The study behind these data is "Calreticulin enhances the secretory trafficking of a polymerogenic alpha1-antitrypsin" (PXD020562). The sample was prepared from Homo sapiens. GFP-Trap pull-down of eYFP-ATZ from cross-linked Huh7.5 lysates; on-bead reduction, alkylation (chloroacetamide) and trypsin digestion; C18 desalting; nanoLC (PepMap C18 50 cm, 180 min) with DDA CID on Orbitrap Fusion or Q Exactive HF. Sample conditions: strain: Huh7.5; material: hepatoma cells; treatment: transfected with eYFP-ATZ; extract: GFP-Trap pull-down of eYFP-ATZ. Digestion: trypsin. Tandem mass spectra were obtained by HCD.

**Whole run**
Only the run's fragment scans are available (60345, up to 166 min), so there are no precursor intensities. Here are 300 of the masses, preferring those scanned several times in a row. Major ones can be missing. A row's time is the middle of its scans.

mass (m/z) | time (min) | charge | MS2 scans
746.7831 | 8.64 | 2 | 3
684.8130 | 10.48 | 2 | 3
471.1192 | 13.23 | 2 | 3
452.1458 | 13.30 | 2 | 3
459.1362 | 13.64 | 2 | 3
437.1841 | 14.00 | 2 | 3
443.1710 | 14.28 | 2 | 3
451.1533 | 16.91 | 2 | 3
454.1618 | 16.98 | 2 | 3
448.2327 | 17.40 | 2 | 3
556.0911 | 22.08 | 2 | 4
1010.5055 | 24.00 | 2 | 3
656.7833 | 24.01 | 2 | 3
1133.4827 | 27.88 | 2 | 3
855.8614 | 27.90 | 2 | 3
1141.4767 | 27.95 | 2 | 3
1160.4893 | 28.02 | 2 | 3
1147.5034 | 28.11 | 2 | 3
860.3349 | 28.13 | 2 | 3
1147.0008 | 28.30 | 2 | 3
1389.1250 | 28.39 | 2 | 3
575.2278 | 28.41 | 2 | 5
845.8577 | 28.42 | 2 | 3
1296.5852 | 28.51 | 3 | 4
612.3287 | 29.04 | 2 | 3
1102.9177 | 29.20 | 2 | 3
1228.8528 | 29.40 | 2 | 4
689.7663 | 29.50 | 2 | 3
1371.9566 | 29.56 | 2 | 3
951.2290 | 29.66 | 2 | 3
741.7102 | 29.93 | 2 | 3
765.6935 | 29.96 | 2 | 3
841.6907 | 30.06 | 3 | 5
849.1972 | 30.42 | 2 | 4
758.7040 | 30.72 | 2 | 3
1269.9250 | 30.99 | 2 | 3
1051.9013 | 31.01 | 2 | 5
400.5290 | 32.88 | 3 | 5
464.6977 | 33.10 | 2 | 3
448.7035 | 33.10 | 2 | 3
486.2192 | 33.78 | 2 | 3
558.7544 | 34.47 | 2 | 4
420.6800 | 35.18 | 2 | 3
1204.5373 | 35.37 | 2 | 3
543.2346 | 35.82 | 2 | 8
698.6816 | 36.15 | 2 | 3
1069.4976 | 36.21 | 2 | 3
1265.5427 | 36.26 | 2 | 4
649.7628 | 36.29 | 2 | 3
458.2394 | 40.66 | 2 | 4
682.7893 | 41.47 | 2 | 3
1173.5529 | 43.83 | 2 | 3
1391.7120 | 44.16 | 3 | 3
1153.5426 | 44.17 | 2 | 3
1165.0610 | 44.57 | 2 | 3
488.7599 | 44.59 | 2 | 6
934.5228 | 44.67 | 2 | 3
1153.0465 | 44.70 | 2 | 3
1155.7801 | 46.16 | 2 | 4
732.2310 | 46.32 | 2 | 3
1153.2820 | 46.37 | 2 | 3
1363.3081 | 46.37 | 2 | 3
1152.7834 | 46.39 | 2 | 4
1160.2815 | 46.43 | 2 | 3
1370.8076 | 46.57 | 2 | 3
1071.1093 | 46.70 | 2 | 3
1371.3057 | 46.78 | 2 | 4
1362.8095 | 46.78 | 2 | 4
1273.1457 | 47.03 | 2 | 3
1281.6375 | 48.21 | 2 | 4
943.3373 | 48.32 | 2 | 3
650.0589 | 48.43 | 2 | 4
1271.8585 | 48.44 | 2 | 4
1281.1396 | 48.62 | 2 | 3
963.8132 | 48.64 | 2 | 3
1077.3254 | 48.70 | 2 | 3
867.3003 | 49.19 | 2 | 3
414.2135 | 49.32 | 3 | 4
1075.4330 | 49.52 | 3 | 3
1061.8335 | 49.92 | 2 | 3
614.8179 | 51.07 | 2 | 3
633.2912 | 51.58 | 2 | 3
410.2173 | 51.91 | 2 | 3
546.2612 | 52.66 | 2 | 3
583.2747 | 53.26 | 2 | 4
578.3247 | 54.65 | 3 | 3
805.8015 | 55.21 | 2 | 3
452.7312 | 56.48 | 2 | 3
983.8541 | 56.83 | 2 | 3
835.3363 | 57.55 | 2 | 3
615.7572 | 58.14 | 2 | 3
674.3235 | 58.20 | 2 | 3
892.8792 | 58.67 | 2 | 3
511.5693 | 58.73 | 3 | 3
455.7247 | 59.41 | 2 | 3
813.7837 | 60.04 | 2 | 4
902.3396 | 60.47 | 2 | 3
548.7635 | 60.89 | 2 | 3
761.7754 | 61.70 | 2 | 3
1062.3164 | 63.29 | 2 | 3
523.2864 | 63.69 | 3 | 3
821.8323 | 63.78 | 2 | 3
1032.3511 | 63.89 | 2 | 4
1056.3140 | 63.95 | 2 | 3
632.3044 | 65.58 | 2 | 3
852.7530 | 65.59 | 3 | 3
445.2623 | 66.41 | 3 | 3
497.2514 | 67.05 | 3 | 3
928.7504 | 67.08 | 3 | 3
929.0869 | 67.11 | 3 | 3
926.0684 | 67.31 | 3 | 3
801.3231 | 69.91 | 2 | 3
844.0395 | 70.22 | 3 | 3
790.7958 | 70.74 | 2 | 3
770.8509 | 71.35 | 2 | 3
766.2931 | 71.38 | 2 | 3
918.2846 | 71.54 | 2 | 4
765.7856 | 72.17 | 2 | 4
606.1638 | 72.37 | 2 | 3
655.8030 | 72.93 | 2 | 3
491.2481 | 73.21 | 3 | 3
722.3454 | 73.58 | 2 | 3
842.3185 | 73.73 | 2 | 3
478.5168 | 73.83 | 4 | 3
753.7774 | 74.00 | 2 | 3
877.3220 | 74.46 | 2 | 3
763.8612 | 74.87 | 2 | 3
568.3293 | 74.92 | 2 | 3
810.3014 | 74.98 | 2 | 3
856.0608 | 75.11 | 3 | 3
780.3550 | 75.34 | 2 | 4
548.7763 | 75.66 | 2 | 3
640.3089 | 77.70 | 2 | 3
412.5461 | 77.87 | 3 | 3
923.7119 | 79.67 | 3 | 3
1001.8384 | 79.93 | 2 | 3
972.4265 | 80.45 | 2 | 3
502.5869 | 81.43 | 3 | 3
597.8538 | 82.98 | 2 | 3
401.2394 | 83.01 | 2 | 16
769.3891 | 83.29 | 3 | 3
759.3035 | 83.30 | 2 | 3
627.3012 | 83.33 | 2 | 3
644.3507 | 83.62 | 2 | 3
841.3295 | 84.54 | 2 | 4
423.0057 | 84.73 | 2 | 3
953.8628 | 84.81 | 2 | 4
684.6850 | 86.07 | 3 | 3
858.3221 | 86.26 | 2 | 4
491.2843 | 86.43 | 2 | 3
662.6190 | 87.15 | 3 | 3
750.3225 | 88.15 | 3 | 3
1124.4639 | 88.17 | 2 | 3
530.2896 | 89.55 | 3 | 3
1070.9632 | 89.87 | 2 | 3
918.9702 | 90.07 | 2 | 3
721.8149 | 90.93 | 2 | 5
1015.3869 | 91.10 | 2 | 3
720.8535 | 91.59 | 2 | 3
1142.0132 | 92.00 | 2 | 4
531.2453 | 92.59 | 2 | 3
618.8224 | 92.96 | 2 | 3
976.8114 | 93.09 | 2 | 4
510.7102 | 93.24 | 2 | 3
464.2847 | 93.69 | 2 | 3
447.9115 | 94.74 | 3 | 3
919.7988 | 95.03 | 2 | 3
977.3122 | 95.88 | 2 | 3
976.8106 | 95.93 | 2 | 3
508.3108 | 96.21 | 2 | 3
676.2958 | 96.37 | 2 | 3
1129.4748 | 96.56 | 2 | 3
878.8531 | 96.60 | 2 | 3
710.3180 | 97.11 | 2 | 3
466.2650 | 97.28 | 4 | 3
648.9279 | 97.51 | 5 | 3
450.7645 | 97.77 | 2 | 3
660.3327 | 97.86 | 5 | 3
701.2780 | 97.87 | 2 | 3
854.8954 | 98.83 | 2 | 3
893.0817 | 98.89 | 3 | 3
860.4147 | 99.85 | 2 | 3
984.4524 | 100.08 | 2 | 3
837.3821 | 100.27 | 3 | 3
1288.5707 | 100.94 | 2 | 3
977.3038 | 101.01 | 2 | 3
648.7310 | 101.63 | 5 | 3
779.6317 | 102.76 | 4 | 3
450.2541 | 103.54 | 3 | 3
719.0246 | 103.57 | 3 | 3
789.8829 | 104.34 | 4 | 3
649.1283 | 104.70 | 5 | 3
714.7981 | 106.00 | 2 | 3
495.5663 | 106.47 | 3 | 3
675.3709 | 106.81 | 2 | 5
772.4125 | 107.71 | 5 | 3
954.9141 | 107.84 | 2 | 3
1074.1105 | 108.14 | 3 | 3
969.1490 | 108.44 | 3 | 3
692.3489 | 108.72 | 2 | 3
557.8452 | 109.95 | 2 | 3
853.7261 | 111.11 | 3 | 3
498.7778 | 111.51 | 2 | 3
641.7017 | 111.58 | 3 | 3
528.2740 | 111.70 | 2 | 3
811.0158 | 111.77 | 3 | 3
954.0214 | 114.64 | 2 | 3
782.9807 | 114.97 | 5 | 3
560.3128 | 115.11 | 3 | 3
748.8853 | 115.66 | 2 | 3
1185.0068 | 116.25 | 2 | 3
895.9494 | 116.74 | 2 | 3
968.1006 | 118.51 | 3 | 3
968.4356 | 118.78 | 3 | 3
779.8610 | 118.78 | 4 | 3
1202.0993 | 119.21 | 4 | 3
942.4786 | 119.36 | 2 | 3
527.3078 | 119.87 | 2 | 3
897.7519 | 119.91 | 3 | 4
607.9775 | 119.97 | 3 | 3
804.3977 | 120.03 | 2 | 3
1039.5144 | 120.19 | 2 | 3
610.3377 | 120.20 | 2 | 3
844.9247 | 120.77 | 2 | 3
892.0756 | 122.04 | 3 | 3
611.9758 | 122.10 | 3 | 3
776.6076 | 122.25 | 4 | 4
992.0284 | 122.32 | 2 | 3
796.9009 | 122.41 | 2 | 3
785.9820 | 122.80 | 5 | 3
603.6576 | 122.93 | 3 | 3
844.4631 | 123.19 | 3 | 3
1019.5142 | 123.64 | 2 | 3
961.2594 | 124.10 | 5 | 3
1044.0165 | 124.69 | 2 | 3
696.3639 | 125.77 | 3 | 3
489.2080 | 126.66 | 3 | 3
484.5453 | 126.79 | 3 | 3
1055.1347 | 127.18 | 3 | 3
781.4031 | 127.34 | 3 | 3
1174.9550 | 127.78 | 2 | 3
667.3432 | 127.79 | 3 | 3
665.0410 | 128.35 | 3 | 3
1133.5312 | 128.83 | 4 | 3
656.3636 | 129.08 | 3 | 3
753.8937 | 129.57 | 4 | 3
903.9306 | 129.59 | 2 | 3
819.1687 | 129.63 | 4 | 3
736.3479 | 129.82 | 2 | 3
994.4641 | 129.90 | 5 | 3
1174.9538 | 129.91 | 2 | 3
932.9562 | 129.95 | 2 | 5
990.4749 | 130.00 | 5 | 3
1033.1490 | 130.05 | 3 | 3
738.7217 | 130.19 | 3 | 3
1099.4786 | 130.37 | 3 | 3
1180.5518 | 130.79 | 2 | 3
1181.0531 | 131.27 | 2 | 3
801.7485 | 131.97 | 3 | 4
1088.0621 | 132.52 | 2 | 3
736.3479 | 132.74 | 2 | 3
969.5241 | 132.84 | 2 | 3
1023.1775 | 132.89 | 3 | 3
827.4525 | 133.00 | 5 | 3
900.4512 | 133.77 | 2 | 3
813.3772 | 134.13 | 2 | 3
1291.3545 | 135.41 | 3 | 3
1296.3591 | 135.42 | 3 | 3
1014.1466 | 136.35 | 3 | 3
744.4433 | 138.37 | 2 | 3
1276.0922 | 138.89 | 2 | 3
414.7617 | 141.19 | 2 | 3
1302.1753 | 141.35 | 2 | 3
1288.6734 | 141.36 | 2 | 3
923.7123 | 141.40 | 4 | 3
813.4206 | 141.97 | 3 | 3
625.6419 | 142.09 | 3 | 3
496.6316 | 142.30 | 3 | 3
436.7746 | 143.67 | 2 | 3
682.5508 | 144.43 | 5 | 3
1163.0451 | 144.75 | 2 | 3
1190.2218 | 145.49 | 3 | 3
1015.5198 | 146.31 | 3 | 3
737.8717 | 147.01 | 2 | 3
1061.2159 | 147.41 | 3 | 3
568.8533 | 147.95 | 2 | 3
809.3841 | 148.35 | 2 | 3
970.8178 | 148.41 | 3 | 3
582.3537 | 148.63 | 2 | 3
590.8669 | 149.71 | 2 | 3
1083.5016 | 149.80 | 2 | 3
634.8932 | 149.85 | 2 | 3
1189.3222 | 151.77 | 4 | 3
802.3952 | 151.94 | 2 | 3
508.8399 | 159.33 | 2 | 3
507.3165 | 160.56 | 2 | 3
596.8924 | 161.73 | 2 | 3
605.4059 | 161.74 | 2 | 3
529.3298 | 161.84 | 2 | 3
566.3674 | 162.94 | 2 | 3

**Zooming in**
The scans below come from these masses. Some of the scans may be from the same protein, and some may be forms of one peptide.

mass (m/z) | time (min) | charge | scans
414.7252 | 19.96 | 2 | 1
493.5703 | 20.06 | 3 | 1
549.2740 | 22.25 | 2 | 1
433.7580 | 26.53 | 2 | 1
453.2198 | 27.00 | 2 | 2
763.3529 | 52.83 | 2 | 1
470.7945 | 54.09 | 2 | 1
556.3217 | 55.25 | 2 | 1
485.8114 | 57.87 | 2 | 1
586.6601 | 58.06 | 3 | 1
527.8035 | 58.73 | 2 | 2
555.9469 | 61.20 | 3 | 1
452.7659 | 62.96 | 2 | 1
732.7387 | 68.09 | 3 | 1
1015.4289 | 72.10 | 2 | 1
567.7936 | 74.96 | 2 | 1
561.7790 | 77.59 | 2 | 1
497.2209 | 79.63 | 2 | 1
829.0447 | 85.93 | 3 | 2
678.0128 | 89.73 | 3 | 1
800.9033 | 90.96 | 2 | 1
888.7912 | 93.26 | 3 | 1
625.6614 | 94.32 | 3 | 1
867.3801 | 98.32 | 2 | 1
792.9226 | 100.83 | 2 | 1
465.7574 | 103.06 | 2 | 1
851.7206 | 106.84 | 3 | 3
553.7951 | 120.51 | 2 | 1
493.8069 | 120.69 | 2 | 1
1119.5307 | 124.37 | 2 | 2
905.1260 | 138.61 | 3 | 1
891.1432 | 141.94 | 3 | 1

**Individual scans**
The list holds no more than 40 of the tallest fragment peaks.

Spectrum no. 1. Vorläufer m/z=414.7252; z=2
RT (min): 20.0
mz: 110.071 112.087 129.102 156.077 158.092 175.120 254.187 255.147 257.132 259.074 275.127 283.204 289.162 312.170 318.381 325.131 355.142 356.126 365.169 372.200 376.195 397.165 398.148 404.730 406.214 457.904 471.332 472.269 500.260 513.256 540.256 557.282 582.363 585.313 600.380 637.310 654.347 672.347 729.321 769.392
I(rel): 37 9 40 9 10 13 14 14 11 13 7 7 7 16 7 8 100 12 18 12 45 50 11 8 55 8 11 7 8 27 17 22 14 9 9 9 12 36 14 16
Peaks accounted for: y1 +R (175.120); y5 (585.313); y6 +S (672.347); b3 +RSQ (372.200); b4 +Q (500.260); b5 +G (557.282); y1-NH3 (158.092); y2-NH3 (255.147); y3-NH3 (312.170); b5-NH3 (540.256); b6-NH3 (637.310); prec-NH3(2+) (406.214); immonium R-NH3 (112.087)
Match: RSQQGPR
ID confidence: 99%
From: Eukaryotic translation initiation factor 4 gamma 1 (EIF4G1, Q04637)

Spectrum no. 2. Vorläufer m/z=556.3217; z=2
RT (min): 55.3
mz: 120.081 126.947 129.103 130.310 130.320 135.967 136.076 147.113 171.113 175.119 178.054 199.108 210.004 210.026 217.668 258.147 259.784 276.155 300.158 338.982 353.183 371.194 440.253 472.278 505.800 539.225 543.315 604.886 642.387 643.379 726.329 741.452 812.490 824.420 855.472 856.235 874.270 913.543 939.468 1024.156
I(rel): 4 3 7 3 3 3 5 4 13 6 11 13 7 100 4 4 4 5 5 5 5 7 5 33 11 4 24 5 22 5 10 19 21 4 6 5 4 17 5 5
Peaks accounted for: y1 +K (147.113); y2 +E (276.155); y4 +PV (472.278); y5 +A (543.315); y6 +V (642.387); y7 +V (741.452); y8 +A (812.490); y9 +T (913.543); y10(2+) +P (505.800); b2 +TP (199.108); b3 +T (300.158); b4 +A (371.194); y1-H2O (129.103); y2-H2O (258.147); b4-H2O (353.183); a2 (171.113)
Match: TPTAVVAPVEK
ID confidence: 99%
From: CAP-Gly domain-containing linker protein 1 (CLIP1, P30622)

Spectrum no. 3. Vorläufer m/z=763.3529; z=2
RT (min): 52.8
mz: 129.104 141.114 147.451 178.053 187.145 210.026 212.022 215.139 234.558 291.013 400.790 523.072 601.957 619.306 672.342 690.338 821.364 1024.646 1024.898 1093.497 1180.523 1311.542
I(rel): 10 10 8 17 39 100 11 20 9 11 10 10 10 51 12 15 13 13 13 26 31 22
Peaks accounted for: y6 (619.306); y7 +A (690.338); y11 (1093.497); y12 +S (1180.523); y13 +M (1311.542); b2 +TL (215.139); y1-H2O (129.104); y7-H2O (672.342); a2 (187.145)
Match: TLMSSGQMAPSSSNK
ID confidence: 90%
From: Proteasome adapter and scaffold protein ECM29 (ECPAS, Q5VYK3)

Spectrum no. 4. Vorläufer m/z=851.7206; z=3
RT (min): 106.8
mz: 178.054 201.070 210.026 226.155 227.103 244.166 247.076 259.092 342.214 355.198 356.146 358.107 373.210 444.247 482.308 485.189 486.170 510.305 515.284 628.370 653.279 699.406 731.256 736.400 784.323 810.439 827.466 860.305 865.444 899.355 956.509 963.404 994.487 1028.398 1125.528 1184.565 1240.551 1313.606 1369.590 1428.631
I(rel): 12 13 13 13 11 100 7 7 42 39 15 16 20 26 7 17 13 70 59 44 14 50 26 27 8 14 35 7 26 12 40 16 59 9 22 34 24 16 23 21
Peaks accounted for: none made
Match: no confident match

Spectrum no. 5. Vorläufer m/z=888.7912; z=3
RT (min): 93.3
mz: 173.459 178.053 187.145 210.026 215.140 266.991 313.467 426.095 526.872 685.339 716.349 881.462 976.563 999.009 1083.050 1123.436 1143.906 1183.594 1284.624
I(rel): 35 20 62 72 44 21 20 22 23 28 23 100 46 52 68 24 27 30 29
Peaks accounted for: y6 (685.339); y8 +PV (881.462); y11 +SSQ (1183.594); y12 +T (1284.624); y20(2+) (999.009); y22(2+) +PA (1083.050); b2 +TL (215.140); a2 (187.145)
Match: TLLGDPAPSLSVAASTSSQPVSQSHAR
ID confidence: 90%
From: Arf-GAP domain and FG repeat-containing protein 2 (AGFG2, O95081)

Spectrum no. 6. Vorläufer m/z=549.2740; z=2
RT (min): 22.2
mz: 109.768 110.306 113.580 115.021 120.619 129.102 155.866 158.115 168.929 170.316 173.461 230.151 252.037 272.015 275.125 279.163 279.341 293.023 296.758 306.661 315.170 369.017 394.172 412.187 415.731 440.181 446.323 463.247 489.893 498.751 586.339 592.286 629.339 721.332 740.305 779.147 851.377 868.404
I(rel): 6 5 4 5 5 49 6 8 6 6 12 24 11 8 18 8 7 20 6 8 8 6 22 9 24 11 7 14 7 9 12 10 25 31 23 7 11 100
Peaks accounted for: y3 +C[Carbamidomethyl]RK (463.247); y4 +E (592.286); y5 +E (721.332); y6 +F (868.404); y7(2+) +K (498.751); b2 +TK (230.151); y1-H2O (129.102); y6-NH3 (851.377)
Match: TKFEEC[Carbamidomethyl]RK
ID confidence: 99%
From: Ran-specific GTPase-activating protein (RANBP1, P43487)

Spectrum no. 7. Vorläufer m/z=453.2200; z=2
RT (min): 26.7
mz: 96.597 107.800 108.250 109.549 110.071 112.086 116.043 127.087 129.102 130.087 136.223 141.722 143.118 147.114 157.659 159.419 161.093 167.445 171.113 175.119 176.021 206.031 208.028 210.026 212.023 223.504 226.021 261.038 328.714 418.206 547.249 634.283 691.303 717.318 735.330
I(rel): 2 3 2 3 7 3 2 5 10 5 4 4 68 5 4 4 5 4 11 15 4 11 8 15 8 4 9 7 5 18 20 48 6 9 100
Peaks accounted for: y1 +R (175.119); y3 +NE (418.206); y4 +E (547.249); y5 +S (634.283); y6 +T (735.330); b2 +GI (171.113); y6-H2O (717.318); a2 (143.118); immonium R-NH3 (112.086)
Match: GITSENER
ID confidence: 99%
From: Wolframin (WFS1, O76024)

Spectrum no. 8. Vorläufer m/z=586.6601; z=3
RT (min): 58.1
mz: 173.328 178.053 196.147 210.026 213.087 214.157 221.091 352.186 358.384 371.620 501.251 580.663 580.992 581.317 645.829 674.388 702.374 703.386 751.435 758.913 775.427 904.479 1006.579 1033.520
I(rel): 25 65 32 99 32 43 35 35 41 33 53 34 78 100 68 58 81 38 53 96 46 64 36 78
Peaks accounted for: y5 (674.388); y6 +T (775.427); y7 +E (904.479); y8 +E (1033.520); y9(2+) +K (581.317); y10(2+) +E (645.829); y11(2+) +L (702.374); y12(2+) +I (758.913); a2 (214.157); prec-H2O(3+) (580.663); prec-NH3(3+) (580.992)
Match: QIILEKEETEELKR
ID confidence: 99%
From: X-ray repair cross-complementing protein 6 (XRCC6, P12956)

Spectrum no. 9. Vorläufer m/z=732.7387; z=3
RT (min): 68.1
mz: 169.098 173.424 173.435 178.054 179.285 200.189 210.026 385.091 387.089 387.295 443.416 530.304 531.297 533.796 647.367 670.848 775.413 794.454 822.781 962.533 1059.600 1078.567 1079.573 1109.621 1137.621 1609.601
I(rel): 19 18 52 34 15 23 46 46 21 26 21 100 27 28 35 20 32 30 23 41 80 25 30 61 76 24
Peaks accounted for: y8 (794.454); y11 +PPA (1059.600); y11(2+) (530.304); b7 (647.367); b12(2+) (533.796); b13 +A (1137.621); a13 (1109.621); int(PA) (169.098)
Match: RPAAPPGPPGPAAPPAPSPAAPVR
ID confidence: 60%
From: Zinc finger protein ZFPM1 (ZFPM1, Q8IX07), if the peptide is right

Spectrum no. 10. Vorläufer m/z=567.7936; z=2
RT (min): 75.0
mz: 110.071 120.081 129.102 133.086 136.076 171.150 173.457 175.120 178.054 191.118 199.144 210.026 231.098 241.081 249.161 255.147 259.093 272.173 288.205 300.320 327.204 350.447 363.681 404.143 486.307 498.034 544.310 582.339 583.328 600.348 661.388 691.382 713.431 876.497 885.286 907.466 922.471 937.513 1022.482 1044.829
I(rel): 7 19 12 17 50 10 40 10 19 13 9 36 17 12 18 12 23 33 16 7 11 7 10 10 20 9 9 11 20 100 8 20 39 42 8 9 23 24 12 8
Peaks accounted for: y1 +R (175.120); y2 +P (272.173); y4 +TL (486.307); y5 +N (600.348); y6 +I (713.431); y7 +Y (876.497); b2 +EE (259.093); y2-NH3 (255.147); y5-H2O (582.339); b2-H2O (241.081); b3-H2O (404.143); a2 (231.098); immonium Y (136.076)
Match: EEYINTLPR
ID confidence: 99%
From: Rho GTPase-activating protein 5 (ARHGAP5, Q13017)

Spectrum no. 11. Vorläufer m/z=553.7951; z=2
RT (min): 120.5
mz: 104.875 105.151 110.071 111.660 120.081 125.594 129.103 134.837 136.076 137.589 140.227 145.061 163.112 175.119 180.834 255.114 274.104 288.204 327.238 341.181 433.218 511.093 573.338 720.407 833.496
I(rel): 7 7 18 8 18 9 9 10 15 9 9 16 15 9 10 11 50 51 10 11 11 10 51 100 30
Peaks accounted for: y1 +R (175.119); y2 +L (288.204); y5 +GID (573.338); y6 +F (720.407); y7 +I (833.496); b2 +SG (145.061); b3 +E (274.104); immonium F (120.081)
Match: SGEIFGIDLR
ID confidence: 99%
From: DDB1- and CUL4-associated factor 4-like protein 2 (DCAF4L2, Q8NA75)

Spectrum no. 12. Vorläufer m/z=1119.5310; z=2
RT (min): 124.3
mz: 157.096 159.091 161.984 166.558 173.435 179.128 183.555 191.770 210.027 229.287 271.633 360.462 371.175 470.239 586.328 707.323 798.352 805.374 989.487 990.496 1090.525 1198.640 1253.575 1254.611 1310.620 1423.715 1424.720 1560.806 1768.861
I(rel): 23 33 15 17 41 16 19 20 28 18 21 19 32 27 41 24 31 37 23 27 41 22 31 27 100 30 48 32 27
Peaks accounted for: y7 (805.374); y9 +AL (989.487); y10 +T (1090.525); y12 +GY (1310.620); y13 +I (1423.715); b3 +SPW (371.175); b4 +V (470.239); a2 (157.096); immonium W (159.091); y9 isotope (990.496); y13 isotope (1424.720)
Match: SPWVESEIGYTALSETESPR
ID confidence: 90%
From: Sulfotransferase 2A1 (SULT2A1, Q06520)

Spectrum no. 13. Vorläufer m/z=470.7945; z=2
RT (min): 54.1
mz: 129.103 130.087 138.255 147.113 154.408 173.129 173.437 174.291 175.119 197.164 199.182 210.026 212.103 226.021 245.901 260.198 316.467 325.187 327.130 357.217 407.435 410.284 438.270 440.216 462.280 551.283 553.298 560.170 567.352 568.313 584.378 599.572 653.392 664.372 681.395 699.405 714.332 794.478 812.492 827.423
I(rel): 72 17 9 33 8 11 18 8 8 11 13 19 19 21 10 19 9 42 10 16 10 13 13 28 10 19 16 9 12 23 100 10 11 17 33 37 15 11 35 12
Peaks accounted for: y1 +K (147.113); y2 +L (260.198); y5 +PNL (584.378); y6 +D (699.405); y7 +L (812.492); b3 +KLD (357.217); b5 +PN (568.313); b6 +L (681.395); b7 +L (794.478); y1-H2O (129.103); y1-NH3 (130.087); y5-NH3 (567.352); b5-NH3 (551.283); b6-NH3 (664.372); prec-NH3(2+) (462.280); int(PN) (212.103); int(PNL) (325.187); int(DPN) (327.130); int(PNLL) (438.270); int(LDPN) (440.216)
Match: KLDPNLLK
ID confidence: 99%
From: Rho GTPase-activating protein 5 (ARHGAP5, Q13017)

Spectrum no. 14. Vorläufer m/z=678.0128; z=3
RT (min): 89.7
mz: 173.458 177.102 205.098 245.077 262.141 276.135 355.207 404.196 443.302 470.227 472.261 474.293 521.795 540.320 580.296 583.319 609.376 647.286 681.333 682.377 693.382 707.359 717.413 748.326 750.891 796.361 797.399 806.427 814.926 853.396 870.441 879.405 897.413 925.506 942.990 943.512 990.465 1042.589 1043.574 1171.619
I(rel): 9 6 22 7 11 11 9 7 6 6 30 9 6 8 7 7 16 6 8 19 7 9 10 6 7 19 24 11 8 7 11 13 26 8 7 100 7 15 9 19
Peaks accounted for: y2 +DK (262.141); y4 +LV (474.293); y6 +KD (717.413); y8 +PE (943.512); y8(2+) (472.261); y9 +V (1042.589); y9(2+) (521.795); y10 +E (1171.619); y12(2+) +TI (693.382); y13(2+) +D (750.891); y14(2+) +Q (814.926); y17(2+) +GAQ (942.990); b2 +FG (205.098); b3 +A (276.135); b4 +Q (404.196); b6 +QD (647.286); b7 +T (748.326); b9 +IE (990.465); y8-H2O (925.506); y15-NH3(2+) (870.441); a2 (177.102); int(PEKD) (470.227); int(PEKDLV) (682.377)
Match: FGAQQDTIEVPEKDLVDK
ID confidence: 99%
From: DNA replication licensing factor MCM2 (MCM2, P49736)

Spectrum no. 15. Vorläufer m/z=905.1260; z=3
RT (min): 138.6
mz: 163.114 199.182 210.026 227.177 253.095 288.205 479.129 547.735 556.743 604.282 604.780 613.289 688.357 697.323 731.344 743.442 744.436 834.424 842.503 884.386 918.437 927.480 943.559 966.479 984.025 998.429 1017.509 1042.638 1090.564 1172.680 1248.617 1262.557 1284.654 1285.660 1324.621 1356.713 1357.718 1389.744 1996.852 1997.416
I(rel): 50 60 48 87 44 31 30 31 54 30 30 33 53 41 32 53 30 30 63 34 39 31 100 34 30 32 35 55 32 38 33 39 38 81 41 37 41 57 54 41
Peaks accounted for: y8 (743.442); y9 +V (842.503); y10 +T (943.559); y11 +V (1042.638); y14 +SME (1389.744); b8 (998.429); b9(2+) +N (556.743); b10(2+) +L (613.289); b11 +V (1324.621); y13-NH3 (1285.660); y24-NH3(2+) (1284.654); b9-H2O(2+) (547.735); b10-H2O(2+) (604.282); b10-NH3(2+) (604.780); b12-H2O(2+) (697.323); int(DH) (253.095)
Match: QFDQDHNINLVSMEVTVNAVAGALK
ID confidence: 90%
From: Rho GTPase-activating protein 5 (ARHGAP5, Q13017)

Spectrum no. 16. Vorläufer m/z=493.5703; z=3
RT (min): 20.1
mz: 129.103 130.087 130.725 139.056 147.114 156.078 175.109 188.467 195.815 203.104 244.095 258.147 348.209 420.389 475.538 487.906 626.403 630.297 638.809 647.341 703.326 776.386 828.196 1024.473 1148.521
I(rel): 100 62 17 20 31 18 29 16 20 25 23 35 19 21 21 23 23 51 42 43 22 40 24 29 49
Peaks accounted for: y1 +K (147.114); y5 (647.341); y6 +E (776.386); y9 +NEE (1148.521); y10(2+) +K (638.809); b2 +TT (203.104); b6 (703.326); y1-H2O (129.103); y1-NH3 (130.087); y2-H2O (258.147); y10-NH3(2+) (630.297); a2 (175.109); int(NE) (244.095)
Match: TTKNEEENEKEK
ID confidence: 90%
From: Proteasome adapter and scaffold protein ECM29 (ECPAS, Q5VYK3)

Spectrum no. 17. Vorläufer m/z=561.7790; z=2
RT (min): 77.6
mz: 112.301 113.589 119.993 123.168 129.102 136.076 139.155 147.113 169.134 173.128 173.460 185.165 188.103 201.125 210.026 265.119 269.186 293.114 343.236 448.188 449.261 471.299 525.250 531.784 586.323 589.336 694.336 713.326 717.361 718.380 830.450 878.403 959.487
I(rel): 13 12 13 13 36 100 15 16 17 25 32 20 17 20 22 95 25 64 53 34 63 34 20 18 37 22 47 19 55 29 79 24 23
Peaks accounted for: y1 +K (147.113); y3 +PV (343.236); y5 +GA (471.299); y6 +D (586.323); y7 +M (717.361); y8 +I (830.450); y9 +E (959.487); b2 +YE (293.114); y1-H2O (129.102); a2 (265.119); immonium Y (136.076)
Match: YEIMDGAPVK
ID confidence: 99%
From: Vacuolar protein sorting-associated protein 26A (VPS26A, O75436)

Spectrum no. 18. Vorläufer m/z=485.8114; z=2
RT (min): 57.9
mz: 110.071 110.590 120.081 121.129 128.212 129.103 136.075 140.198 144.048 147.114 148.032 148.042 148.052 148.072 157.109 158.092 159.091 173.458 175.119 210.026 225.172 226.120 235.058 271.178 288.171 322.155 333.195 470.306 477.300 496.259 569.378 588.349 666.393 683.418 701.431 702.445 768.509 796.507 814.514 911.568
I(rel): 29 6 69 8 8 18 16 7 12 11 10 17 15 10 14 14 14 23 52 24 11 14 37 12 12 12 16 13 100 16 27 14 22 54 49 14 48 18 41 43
Peaks accounted for: y1 +R (175.119); y5 (588.349); y6 +L (701.431); y7 +L (814.514); b4 (470.306); b5 +V (569.378); b6 +N (683.418); b7 +I (796.507); y1-H2O (157.109); y1-NH3 (158.092); y2-NH3 (271.178); b6-NH3 (666.393); a7 (768.509); prec-NH3(2+) (477.300)
Match: RLLSVNIR
ID confidence: 99%
From: Bifunctional glutamate/proline--tRNA ligase (EPRS1, P07814)

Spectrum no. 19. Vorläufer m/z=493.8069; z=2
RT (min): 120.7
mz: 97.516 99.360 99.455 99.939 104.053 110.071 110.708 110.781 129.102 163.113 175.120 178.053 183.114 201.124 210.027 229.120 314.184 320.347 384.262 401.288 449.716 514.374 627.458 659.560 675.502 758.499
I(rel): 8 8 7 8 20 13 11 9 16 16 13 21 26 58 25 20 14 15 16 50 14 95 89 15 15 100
Peaks accounted for: y1 +R (175.120); y3 +LI (401.288); y4 +I (514.374); y5 +L (627.458); y6 +M (758.499); b2 +EV (229.120); y3-NH3 (384.262); a2 (201.124); immonium M (104.053)
Match: EVMLILIR
ID confidence: 99%
From: Splicing factor 3B subunit 1 (SF3B1, O75533)

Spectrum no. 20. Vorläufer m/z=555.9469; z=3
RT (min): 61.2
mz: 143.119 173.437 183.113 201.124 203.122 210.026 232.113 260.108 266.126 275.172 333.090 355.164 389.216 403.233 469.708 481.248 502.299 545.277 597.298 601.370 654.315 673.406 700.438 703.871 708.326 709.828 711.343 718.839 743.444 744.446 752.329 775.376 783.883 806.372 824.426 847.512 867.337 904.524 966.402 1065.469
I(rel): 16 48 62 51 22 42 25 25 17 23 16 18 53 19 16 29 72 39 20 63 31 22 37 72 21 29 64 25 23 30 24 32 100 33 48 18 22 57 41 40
Peaks accounted for: y2 +QK (275.172); y3 +N (389.216); y4 +I (502.299); y5 +V (601.370); y6 +V (700.438); y7 +F (847.512); y8 +G (904.524); y13(2+) (703.871); y14(2+) +C[Carbamidomethyl] (783.883); b2 +VC[Carbamidomethyl] (260.108); b9 (966.402); b10 +V (1065.469); y14-NH3(2+) (775.376); a2 (232.113); int(C[Carbamidomethyl]GD) (333.090); int(GFVV) (403.233)
Match: VC[Carbamidomethyl]GDSDKGFVVINQK
ID confidence: 99%
From: T-complex protein 1 subunit zeta (CCT6A, P40227)

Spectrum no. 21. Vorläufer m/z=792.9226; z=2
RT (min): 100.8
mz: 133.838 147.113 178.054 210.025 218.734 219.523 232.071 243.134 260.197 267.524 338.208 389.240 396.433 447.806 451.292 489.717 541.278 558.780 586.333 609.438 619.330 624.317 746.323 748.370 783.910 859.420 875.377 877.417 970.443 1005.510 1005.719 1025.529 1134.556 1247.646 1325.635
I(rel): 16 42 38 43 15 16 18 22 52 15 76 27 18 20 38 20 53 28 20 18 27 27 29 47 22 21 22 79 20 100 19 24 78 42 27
Peaks accounted for: y1 +K (147.113); y2 +L (260.197); y3 +E (389.240); y5 +TE (619.330); y6 +E (748.370); y7 +E (877.417); y8 +K (1005.510); y9 +E (1134.556); y10 +L (1247.646); y10(2+) (624.317); b3 +[Gln->pyro-Glu]-QII (338.208); b4 +L (451.292); y9-H2O(2+) (558.780); int(LE) (243.134)
Match: [Gln->pyro-Glu]-QIILEKEETEELK
ID confidence: 99%
From: X-ray repair cross-complementing protein 6 (XRCC6, P12956)

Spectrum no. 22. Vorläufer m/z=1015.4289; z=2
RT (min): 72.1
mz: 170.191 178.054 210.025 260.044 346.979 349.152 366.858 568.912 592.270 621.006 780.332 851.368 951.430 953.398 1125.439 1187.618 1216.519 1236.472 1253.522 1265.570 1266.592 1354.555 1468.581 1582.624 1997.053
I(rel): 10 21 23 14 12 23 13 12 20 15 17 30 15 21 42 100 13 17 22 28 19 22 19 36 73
Peaks accounted for: y8 (953.398); y10 +GD (1125.439); y11 +Q (1253.522); y12 +T (1354.555); y13 +N (1468.581); y14 +N (1582.624); b3 +NSF (349.152); y11-NH3 (1236.472)
Match: NSFVNNTQGDEENGFSDR
ID confidence: 90%
From: Rho GTPase-activating protein 5 (ARHGAP5, Q13017)

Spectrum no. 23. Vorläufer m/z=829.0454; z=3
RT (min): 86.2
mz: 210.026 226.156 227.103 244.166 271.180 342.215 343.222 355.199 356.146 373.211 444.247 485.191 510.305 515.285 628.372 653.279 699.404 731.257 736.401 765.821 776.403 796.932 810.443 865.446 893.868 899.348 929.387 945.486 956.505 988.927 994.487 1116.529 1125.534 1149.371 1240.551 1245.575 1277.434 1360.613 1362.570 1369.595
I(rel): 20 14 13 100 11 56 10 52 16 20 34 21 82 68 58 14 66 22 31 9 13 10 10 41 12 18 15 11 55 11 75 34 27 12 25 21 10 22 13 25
Peaks accounted for: y2 +PK (244.166); y3 +E (373.211); y4 +A (444.247); y5 +A (515.285); y6 +L (628.372); y7 +A (699.404); y9 +EQ (956.505); y10 +C[Carbamidomethyl] (1116.529); y11 +E (1245.575); y12 +D (1360.613); b3 +KAA (271.180); b4 +A (342.215); b6 +PA (510.305); b8 +PE (736.401); b9 +E (865.446); b10 +E (994.487); b11 +M (1125.534); b12 +D (1240.551); b13 +E (1369.595); b16(2+) +C[Carbamidomethyl]EQ (893.868); b17(2+) +A (929.387); y2-H2O (226.156); y3-H2O (355.199); y8-NH3 (810.443); int(PE) (227.103); int(PEE) (356.146); int(PEEE) (485.191); int(PAPEEE) (653.279); int(PEEEMD) (731.257)
Match: KAAAPAPEEEMDEC[Carbamidomethyl]EQALAAEPK
ID confidence: 99%
From: Elongation factor 1-gamma (EEF1G, P26641)

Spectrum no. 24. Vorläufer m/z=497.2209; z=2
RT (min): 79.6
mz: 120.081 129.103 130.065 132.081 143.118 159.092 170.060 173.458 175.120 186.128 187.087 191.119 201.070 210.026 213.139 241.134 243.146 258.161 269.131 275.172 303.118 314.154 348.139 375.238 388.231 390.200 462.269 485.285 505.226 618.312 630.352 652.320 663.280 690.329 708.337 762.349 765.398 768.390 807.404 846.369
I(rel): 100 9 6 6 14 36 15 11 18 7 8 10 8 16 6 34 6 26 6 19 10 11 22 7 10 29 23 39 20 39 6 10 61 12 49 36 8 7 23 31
Peaks accounted for: none made
Match: no reliable match

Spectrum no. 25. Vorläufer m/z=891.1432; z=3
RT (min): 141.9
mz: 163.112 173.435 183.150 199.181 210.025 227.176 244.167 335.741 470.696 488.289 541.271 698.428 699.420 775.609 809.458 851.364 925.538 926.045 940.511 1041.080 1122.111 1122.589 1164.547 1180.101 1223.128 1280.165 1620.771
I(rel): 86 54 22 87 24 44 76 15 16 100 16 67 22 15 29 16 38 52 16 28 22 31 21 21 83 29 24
Peaks accounted for: y2 +PK (244.167); y4 +PF (488.289); y6 +PI (698.428); y16(2+) (925.538); y19(2+) +YDD (1122.111); y21(2+) +SD (1223.128); b2 +LL (227.176); b9 (1164.547); y7-NH3 (809.458); a2 (199.181); y16(2+) isotope (926.045)
Match: LLSDYDDWRPSLASLLQPIPFPK
ID confidence: 90%
From: C-Maf-inducing protein (CMIP, Q8IY22)

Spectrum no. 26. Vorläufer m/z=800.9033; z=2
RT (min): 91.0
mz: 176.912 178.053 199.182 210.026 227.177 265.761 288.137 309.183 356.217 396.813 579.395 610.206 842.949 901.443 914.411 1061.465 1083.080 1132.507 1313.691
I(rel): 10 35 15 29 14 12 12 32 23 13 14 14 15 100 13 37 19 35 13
Peaks accounted for: y9 (901.443); y10 +C[Carbamidomethyl] (1061.465); y11 +A (1132.507); b2 +LL (227.177); b3 +E (356.217); a2 (199.182)
Match: LLELAC[Carbamidomethyl]PGATEAEAR
ID confidence: 90%
From: Glycolipid transfer protein domain-containing protein 2 (GLTPD2, A6NH11)

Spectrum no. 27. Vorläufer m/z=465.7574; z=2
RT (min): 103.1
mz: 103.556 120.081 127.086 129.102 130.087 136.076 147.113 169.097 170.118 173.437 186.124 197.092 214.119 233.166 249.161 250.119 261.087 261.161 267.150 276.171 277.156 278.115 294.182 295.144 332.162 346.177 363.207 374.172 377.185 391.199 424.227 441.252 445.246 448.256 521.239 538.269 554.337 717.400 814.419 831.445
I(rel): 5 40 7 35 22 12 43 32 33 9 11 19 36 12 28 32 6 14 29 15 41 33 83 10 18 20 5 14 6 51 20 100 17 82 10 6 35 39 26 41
Peaks accounted for: y1 +K (147.113); y3 +PM[Oxidation] (391.199); y6 +INV (717.400); y7 +N (831.445); b2 +VN (214.119); b4 +IN (441.252); y1-H2O (129.102); y1-NH3 (130.087); y3-NH3 (374.172); y7-NH3 (814.419); b2-NH3 (197.092); b4-NH3 (424.227); a2 (186.124)
Match: VNINVPM[Oxidation]K
ID confidence: 99%
From: Cullin-1 (CUL1, Q13616)

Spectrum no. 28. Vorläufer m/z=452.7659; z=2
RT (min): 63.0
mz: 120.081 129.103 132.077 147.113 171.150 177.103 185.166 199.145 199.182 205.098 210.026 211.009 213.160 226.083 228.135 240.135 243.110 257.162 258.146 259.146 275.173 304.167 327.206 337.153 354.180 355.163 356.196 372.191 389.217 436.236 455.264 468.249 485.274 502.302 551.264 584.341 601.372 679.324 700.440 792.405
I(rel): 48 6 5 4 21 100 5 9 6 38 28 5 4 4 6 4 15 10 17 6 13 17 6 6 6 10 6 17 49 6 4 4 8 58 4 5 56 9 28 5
Against scan 20, the neutral mass is about 761.30 Da lighter. The peaks in common include that scan's y2, y3, y4, y5 and y6. Shifted by that mass: scan 20's b9 to 205.098 (b2 here), b10 to 304.167 (b3 here).
Peaks accounted for: y1 +K (147.113); y2 +Q (275.173); y3 +N (389.217); y4 +I (502.302); y5 +V (601.372); y6 +V (700.440); b2 +GF (205.098); b3 +V (304.167); y1-H2O (129.103); y2-H2O (257.162); y2-NH3 (258.146); y3-NH3 (372.191); y4-NH3 (485.274); y5-NH3 (584.341); a2 (177.103); int(VV-CO) (171.150); int(VI-CO) (185.166); int(VV) (199.145); int(VI) (213.160); int(IN) (228.135); int(NQ) (243.110); int(VIN) (327.206); int(INQ) (356.196); int(VINQ) (455.264); immonium F (120.081)
Match: GFVVINQK
ID confidence: 99%
From: T-complex protein 1 subunit zeta (CCT6A, P40227) (or a close relative)

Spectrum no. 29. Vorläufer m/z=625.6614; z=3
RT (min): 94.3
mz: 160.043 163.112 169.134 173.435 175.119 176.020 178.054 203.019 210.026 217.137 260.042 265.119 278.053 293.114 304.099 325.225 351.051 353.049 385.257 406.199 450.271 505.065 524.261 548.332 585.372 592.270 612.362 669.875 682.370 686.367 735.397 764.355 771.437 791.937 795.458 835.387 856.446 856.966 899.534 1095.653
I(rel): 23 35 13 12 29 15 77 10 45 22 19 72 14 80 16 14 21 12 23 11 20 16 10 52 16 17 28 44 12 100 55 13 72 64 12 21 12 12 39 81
Relative to scan 17, this peptide measures about 752.42 Da heavier. The peaks in common include that scan's b2. Shifted by that mass: scan 17's y1 to 899.534 (y8 here), y3 to 1095.653 (y10 here).
Peaks accounted for: y1 +R (175.119); y3 +PI (385.257); y5 +SI (585.372); y7 +GE (771.437); y8 +K (899.534); y8(2+) (450.271); y10 +PV (1095.653); y10(2+) (548.332); y12(2+) +GA (612.362); y13(2+) +D (669.875); y14(2+) +M (735.397); y15(2+) +I (791.937); b2 +YE (293.114); b3 +I (406.199); a2 (265.119); int(MDG) (304.099); int(PVK) (325.225)
Match: YEIMDGAPVKGESIPIR
ID confidence: 99%
From: Vacuolar protein sorting-associated protein 26A (VPS26A, O75436)

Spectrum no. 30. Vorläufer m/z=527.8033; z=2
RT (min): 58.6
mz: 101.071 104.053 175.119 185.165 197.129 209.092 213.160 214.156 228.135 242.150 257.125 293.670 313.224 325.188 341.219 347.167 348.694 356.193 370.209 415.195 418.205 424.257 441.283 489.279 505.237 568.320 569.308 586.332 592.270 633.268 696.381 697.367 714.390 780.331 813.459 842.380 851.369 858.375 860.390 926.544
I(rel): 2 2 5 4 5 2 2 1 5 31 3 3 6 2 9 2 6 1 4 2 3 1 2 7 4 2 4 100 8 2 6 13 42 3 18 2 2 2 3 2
Peaks accounted for: y1 +R (175.119); y5 (489.279); y6 +P (586.332); y6(2+) (293.670); y7 +Q (714.390); b3 +GGL (228.135); b4 +I (341.219); y6-H2O (568.320); y6-NH3 (569.308); y7-H2O (696.381); y7-NH3 (697.367); y7-H2O(2+) (348.694); a4 (313.224); int(IQ-CO) (214.156); int(IQ) (242.150); immonium Q (101.071)
Match: GGLIQPGGSLR
ID confidence: 99%
From: Immunoglobulin alpha-2 heavy chain (P0DOX2) (or a close relative)

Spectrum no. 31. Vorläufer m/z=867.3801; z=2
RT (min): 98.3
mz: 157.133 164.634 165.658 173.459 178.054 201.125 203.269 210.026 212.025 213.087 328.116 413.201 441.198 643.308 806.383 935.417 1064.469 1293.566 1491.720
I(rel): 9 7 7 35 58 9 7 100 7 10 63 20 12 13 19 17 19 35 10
Peaks accounted for: y5 (643.308); y6 +Y (806.383); y7 +E (935.417); y8 +E (1064.469); y10 +TQ (1293.566); b2 +PD (213.087); b3 +D (328.116); b4 +I (441.198); a4 (413.201)
Match: PDDITQEEYGEFYK
ID confidence: 99%
From: Heat shock protein HSP 90-beta (HSP90AB1, P08238)

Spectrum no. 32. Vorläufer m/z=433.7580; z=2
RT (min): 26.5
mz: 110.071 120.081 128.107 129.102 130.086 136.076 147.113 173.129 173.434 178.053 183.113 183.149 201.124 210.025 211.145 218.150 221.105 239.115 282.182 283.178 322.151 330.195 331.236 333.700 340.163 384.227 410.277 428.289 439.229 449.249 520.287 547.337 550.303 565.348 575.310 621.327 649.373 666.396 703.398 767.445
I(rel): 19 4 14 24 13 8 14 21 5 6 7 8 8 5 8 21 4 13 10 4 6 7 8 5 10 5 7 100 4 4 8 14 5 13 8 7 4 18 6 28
Peaks accounted for: y1 +K (147.113); y2 +A (218.150); y3 +L (331.236); y4 +P (428.289); y5 +H (565.348); y5(2+) (283.178); y6 +T (666.396); y6(2+) (333.700); y7 +T (767.445); y7(2+) (384.227); b2 +VT (201.124); b4 +TH (439.229); b6 +PL (649.373); y1-H2O (129.102); y1-NH3 (130.086); y4-H2O (410.277); b2-H2O (183.113); a2 (173.129); int(PL-CO) (183.149); int(PL) (211.145); int(TH-H2O) (221.105); int(TH) (239.115); int(PLA) (282.182); int(TTH-H2O) (322.151); int(TTH) (340.163); immonium H (110.071)
Match: VTTHPLAK
ID confidence: 99%
From: Parkinson disease protein 7 (PARK7, Q99497)

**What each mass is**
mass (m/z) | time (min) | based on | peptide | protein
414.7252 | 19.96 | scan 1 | RSQQGPR | EIF4G1
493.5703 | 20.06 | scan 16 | TTKNEEENEKEK | ECPAS
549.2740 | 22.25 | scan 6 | TKFEEC[Carbamidomethyl]RK | RANBP1
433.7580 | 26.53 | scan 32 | VTTHPLAK | PARK7
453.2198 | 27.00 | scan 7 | GITSENER | WFS1
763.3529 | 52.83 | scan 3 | TLMSSGQMAPSSSNK | ECPAS
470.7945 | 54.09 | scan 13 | KLDPNLLK | ARHGAP5
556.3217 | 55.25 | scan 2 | TPTAVVAPVEK | CLIP1
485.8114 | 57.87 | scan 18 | RLLSVNIR | EPRS1
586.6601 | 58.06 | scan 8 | QIILEKEETEELKR | XRCC6
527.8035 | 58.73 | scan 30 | GGLIQPGGSLR | Immunoglobulin alpha-2 heavy chain (P0DOX2) (or a close relative)
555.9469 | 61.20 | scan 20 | VC[Carbamidomethyl]GDSDKGFVVINQK | CCT6A
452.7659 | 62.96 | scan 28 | GFVVINQK | CCT6A (or a close relative)
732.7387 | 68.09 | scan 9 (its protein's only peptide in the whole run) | RPAAPPGPPGPAAPPAPSPAAPVR (uncertain) | ZFPM1, if the peptide is right (rests on one peptide)
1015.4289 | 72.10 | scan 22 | NSFVNNTQGDEENGFSDR | ARHGAP5
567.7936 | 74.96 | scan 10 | EEYINTLPR | ARHGAP5
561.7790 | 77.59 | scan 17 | YEIMDGAPVK | VPS26A
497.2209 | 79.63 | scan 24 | unassigned | -
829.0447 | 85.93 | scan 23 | KAAAPAPEEEMDEC[Carbamidomethyl]EQALAAEPK | EEF1G
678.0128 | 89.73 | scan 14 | FGAQQDTIEVPEKDLVDK | MCM2
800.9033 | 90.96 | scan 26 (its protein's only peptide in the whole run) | LLELAC[Carbamidomethyl]PGATEAEAR | GLTPD2 (rests on one peptide)
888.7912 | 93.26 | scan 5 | TLLGDPAPSLSVAASTSSQPVSQSHAR | AGFG2
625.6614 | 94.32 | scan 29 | YEIMDGAPVKGESIPIR | VPS26A
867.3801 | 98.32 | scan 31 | PDDITQEEYGEFYK | HSP90AB1
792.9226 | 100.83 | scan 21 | [Gln->pyro-Glu]-QIILEKEETEELK | XRCC6
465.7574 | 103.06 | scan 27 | VNINVPM[Oxidation]K | CUL1
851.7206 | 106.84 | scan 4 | unassigned | -
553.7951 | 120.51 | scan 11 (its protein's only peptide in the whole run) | SGEIFGIDLR | DCAF4L2 (rests on one peptide)
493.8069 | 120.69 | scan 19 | EVMLILIR | SF3B1
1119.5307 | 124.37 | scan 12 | SPWVESEIGYTALSETESPR | SULT2A1
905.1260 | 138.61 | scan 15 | QFDQDHNINLVSMEVTVNAVAGALK | ARHGAP5
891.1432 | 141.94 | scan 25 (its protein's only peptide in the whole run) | LLSDYDDWRPSLASLLQPIPFPK | CMIP (rests on one peptide)

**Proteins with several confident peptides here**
- Scans 3 and 16: 2 peptides of Proteasome adapter and scaffold protein ECM29 (ECPAS, Q5VYK3). These scans cover residues 632-646 and 1674-1685 of its 1845 residues.
- Scans 8 and 21: 2 peptides of X-ray repair cross-complementing protein 6 (XRCC6, P12956). These scans cover residues 326-339 of its 609 residues.
- Scans 10, 13, 15 and 22: 4 peptides of Rho GTPase-activating protein 5 (ARHGAP5, Q13017). These scans cover residues 336-344, 1053-1060, 1123-1140 and 1311-1335 of its 1502 residues.
- Scans 17 and 29: 2 peptides of Vacuolar protein sorting-associated protein 26A (VPS26A, O75436). These scans cover residues 233-249 of its 327 residues.
- Scans 20 and 28: 2 peptides of T-complex protein 1 subunit zeta (CCT6A, P40227). These scans cover residues 281-295 of its 531 residues. 1 of the peptides could also come from a close relative.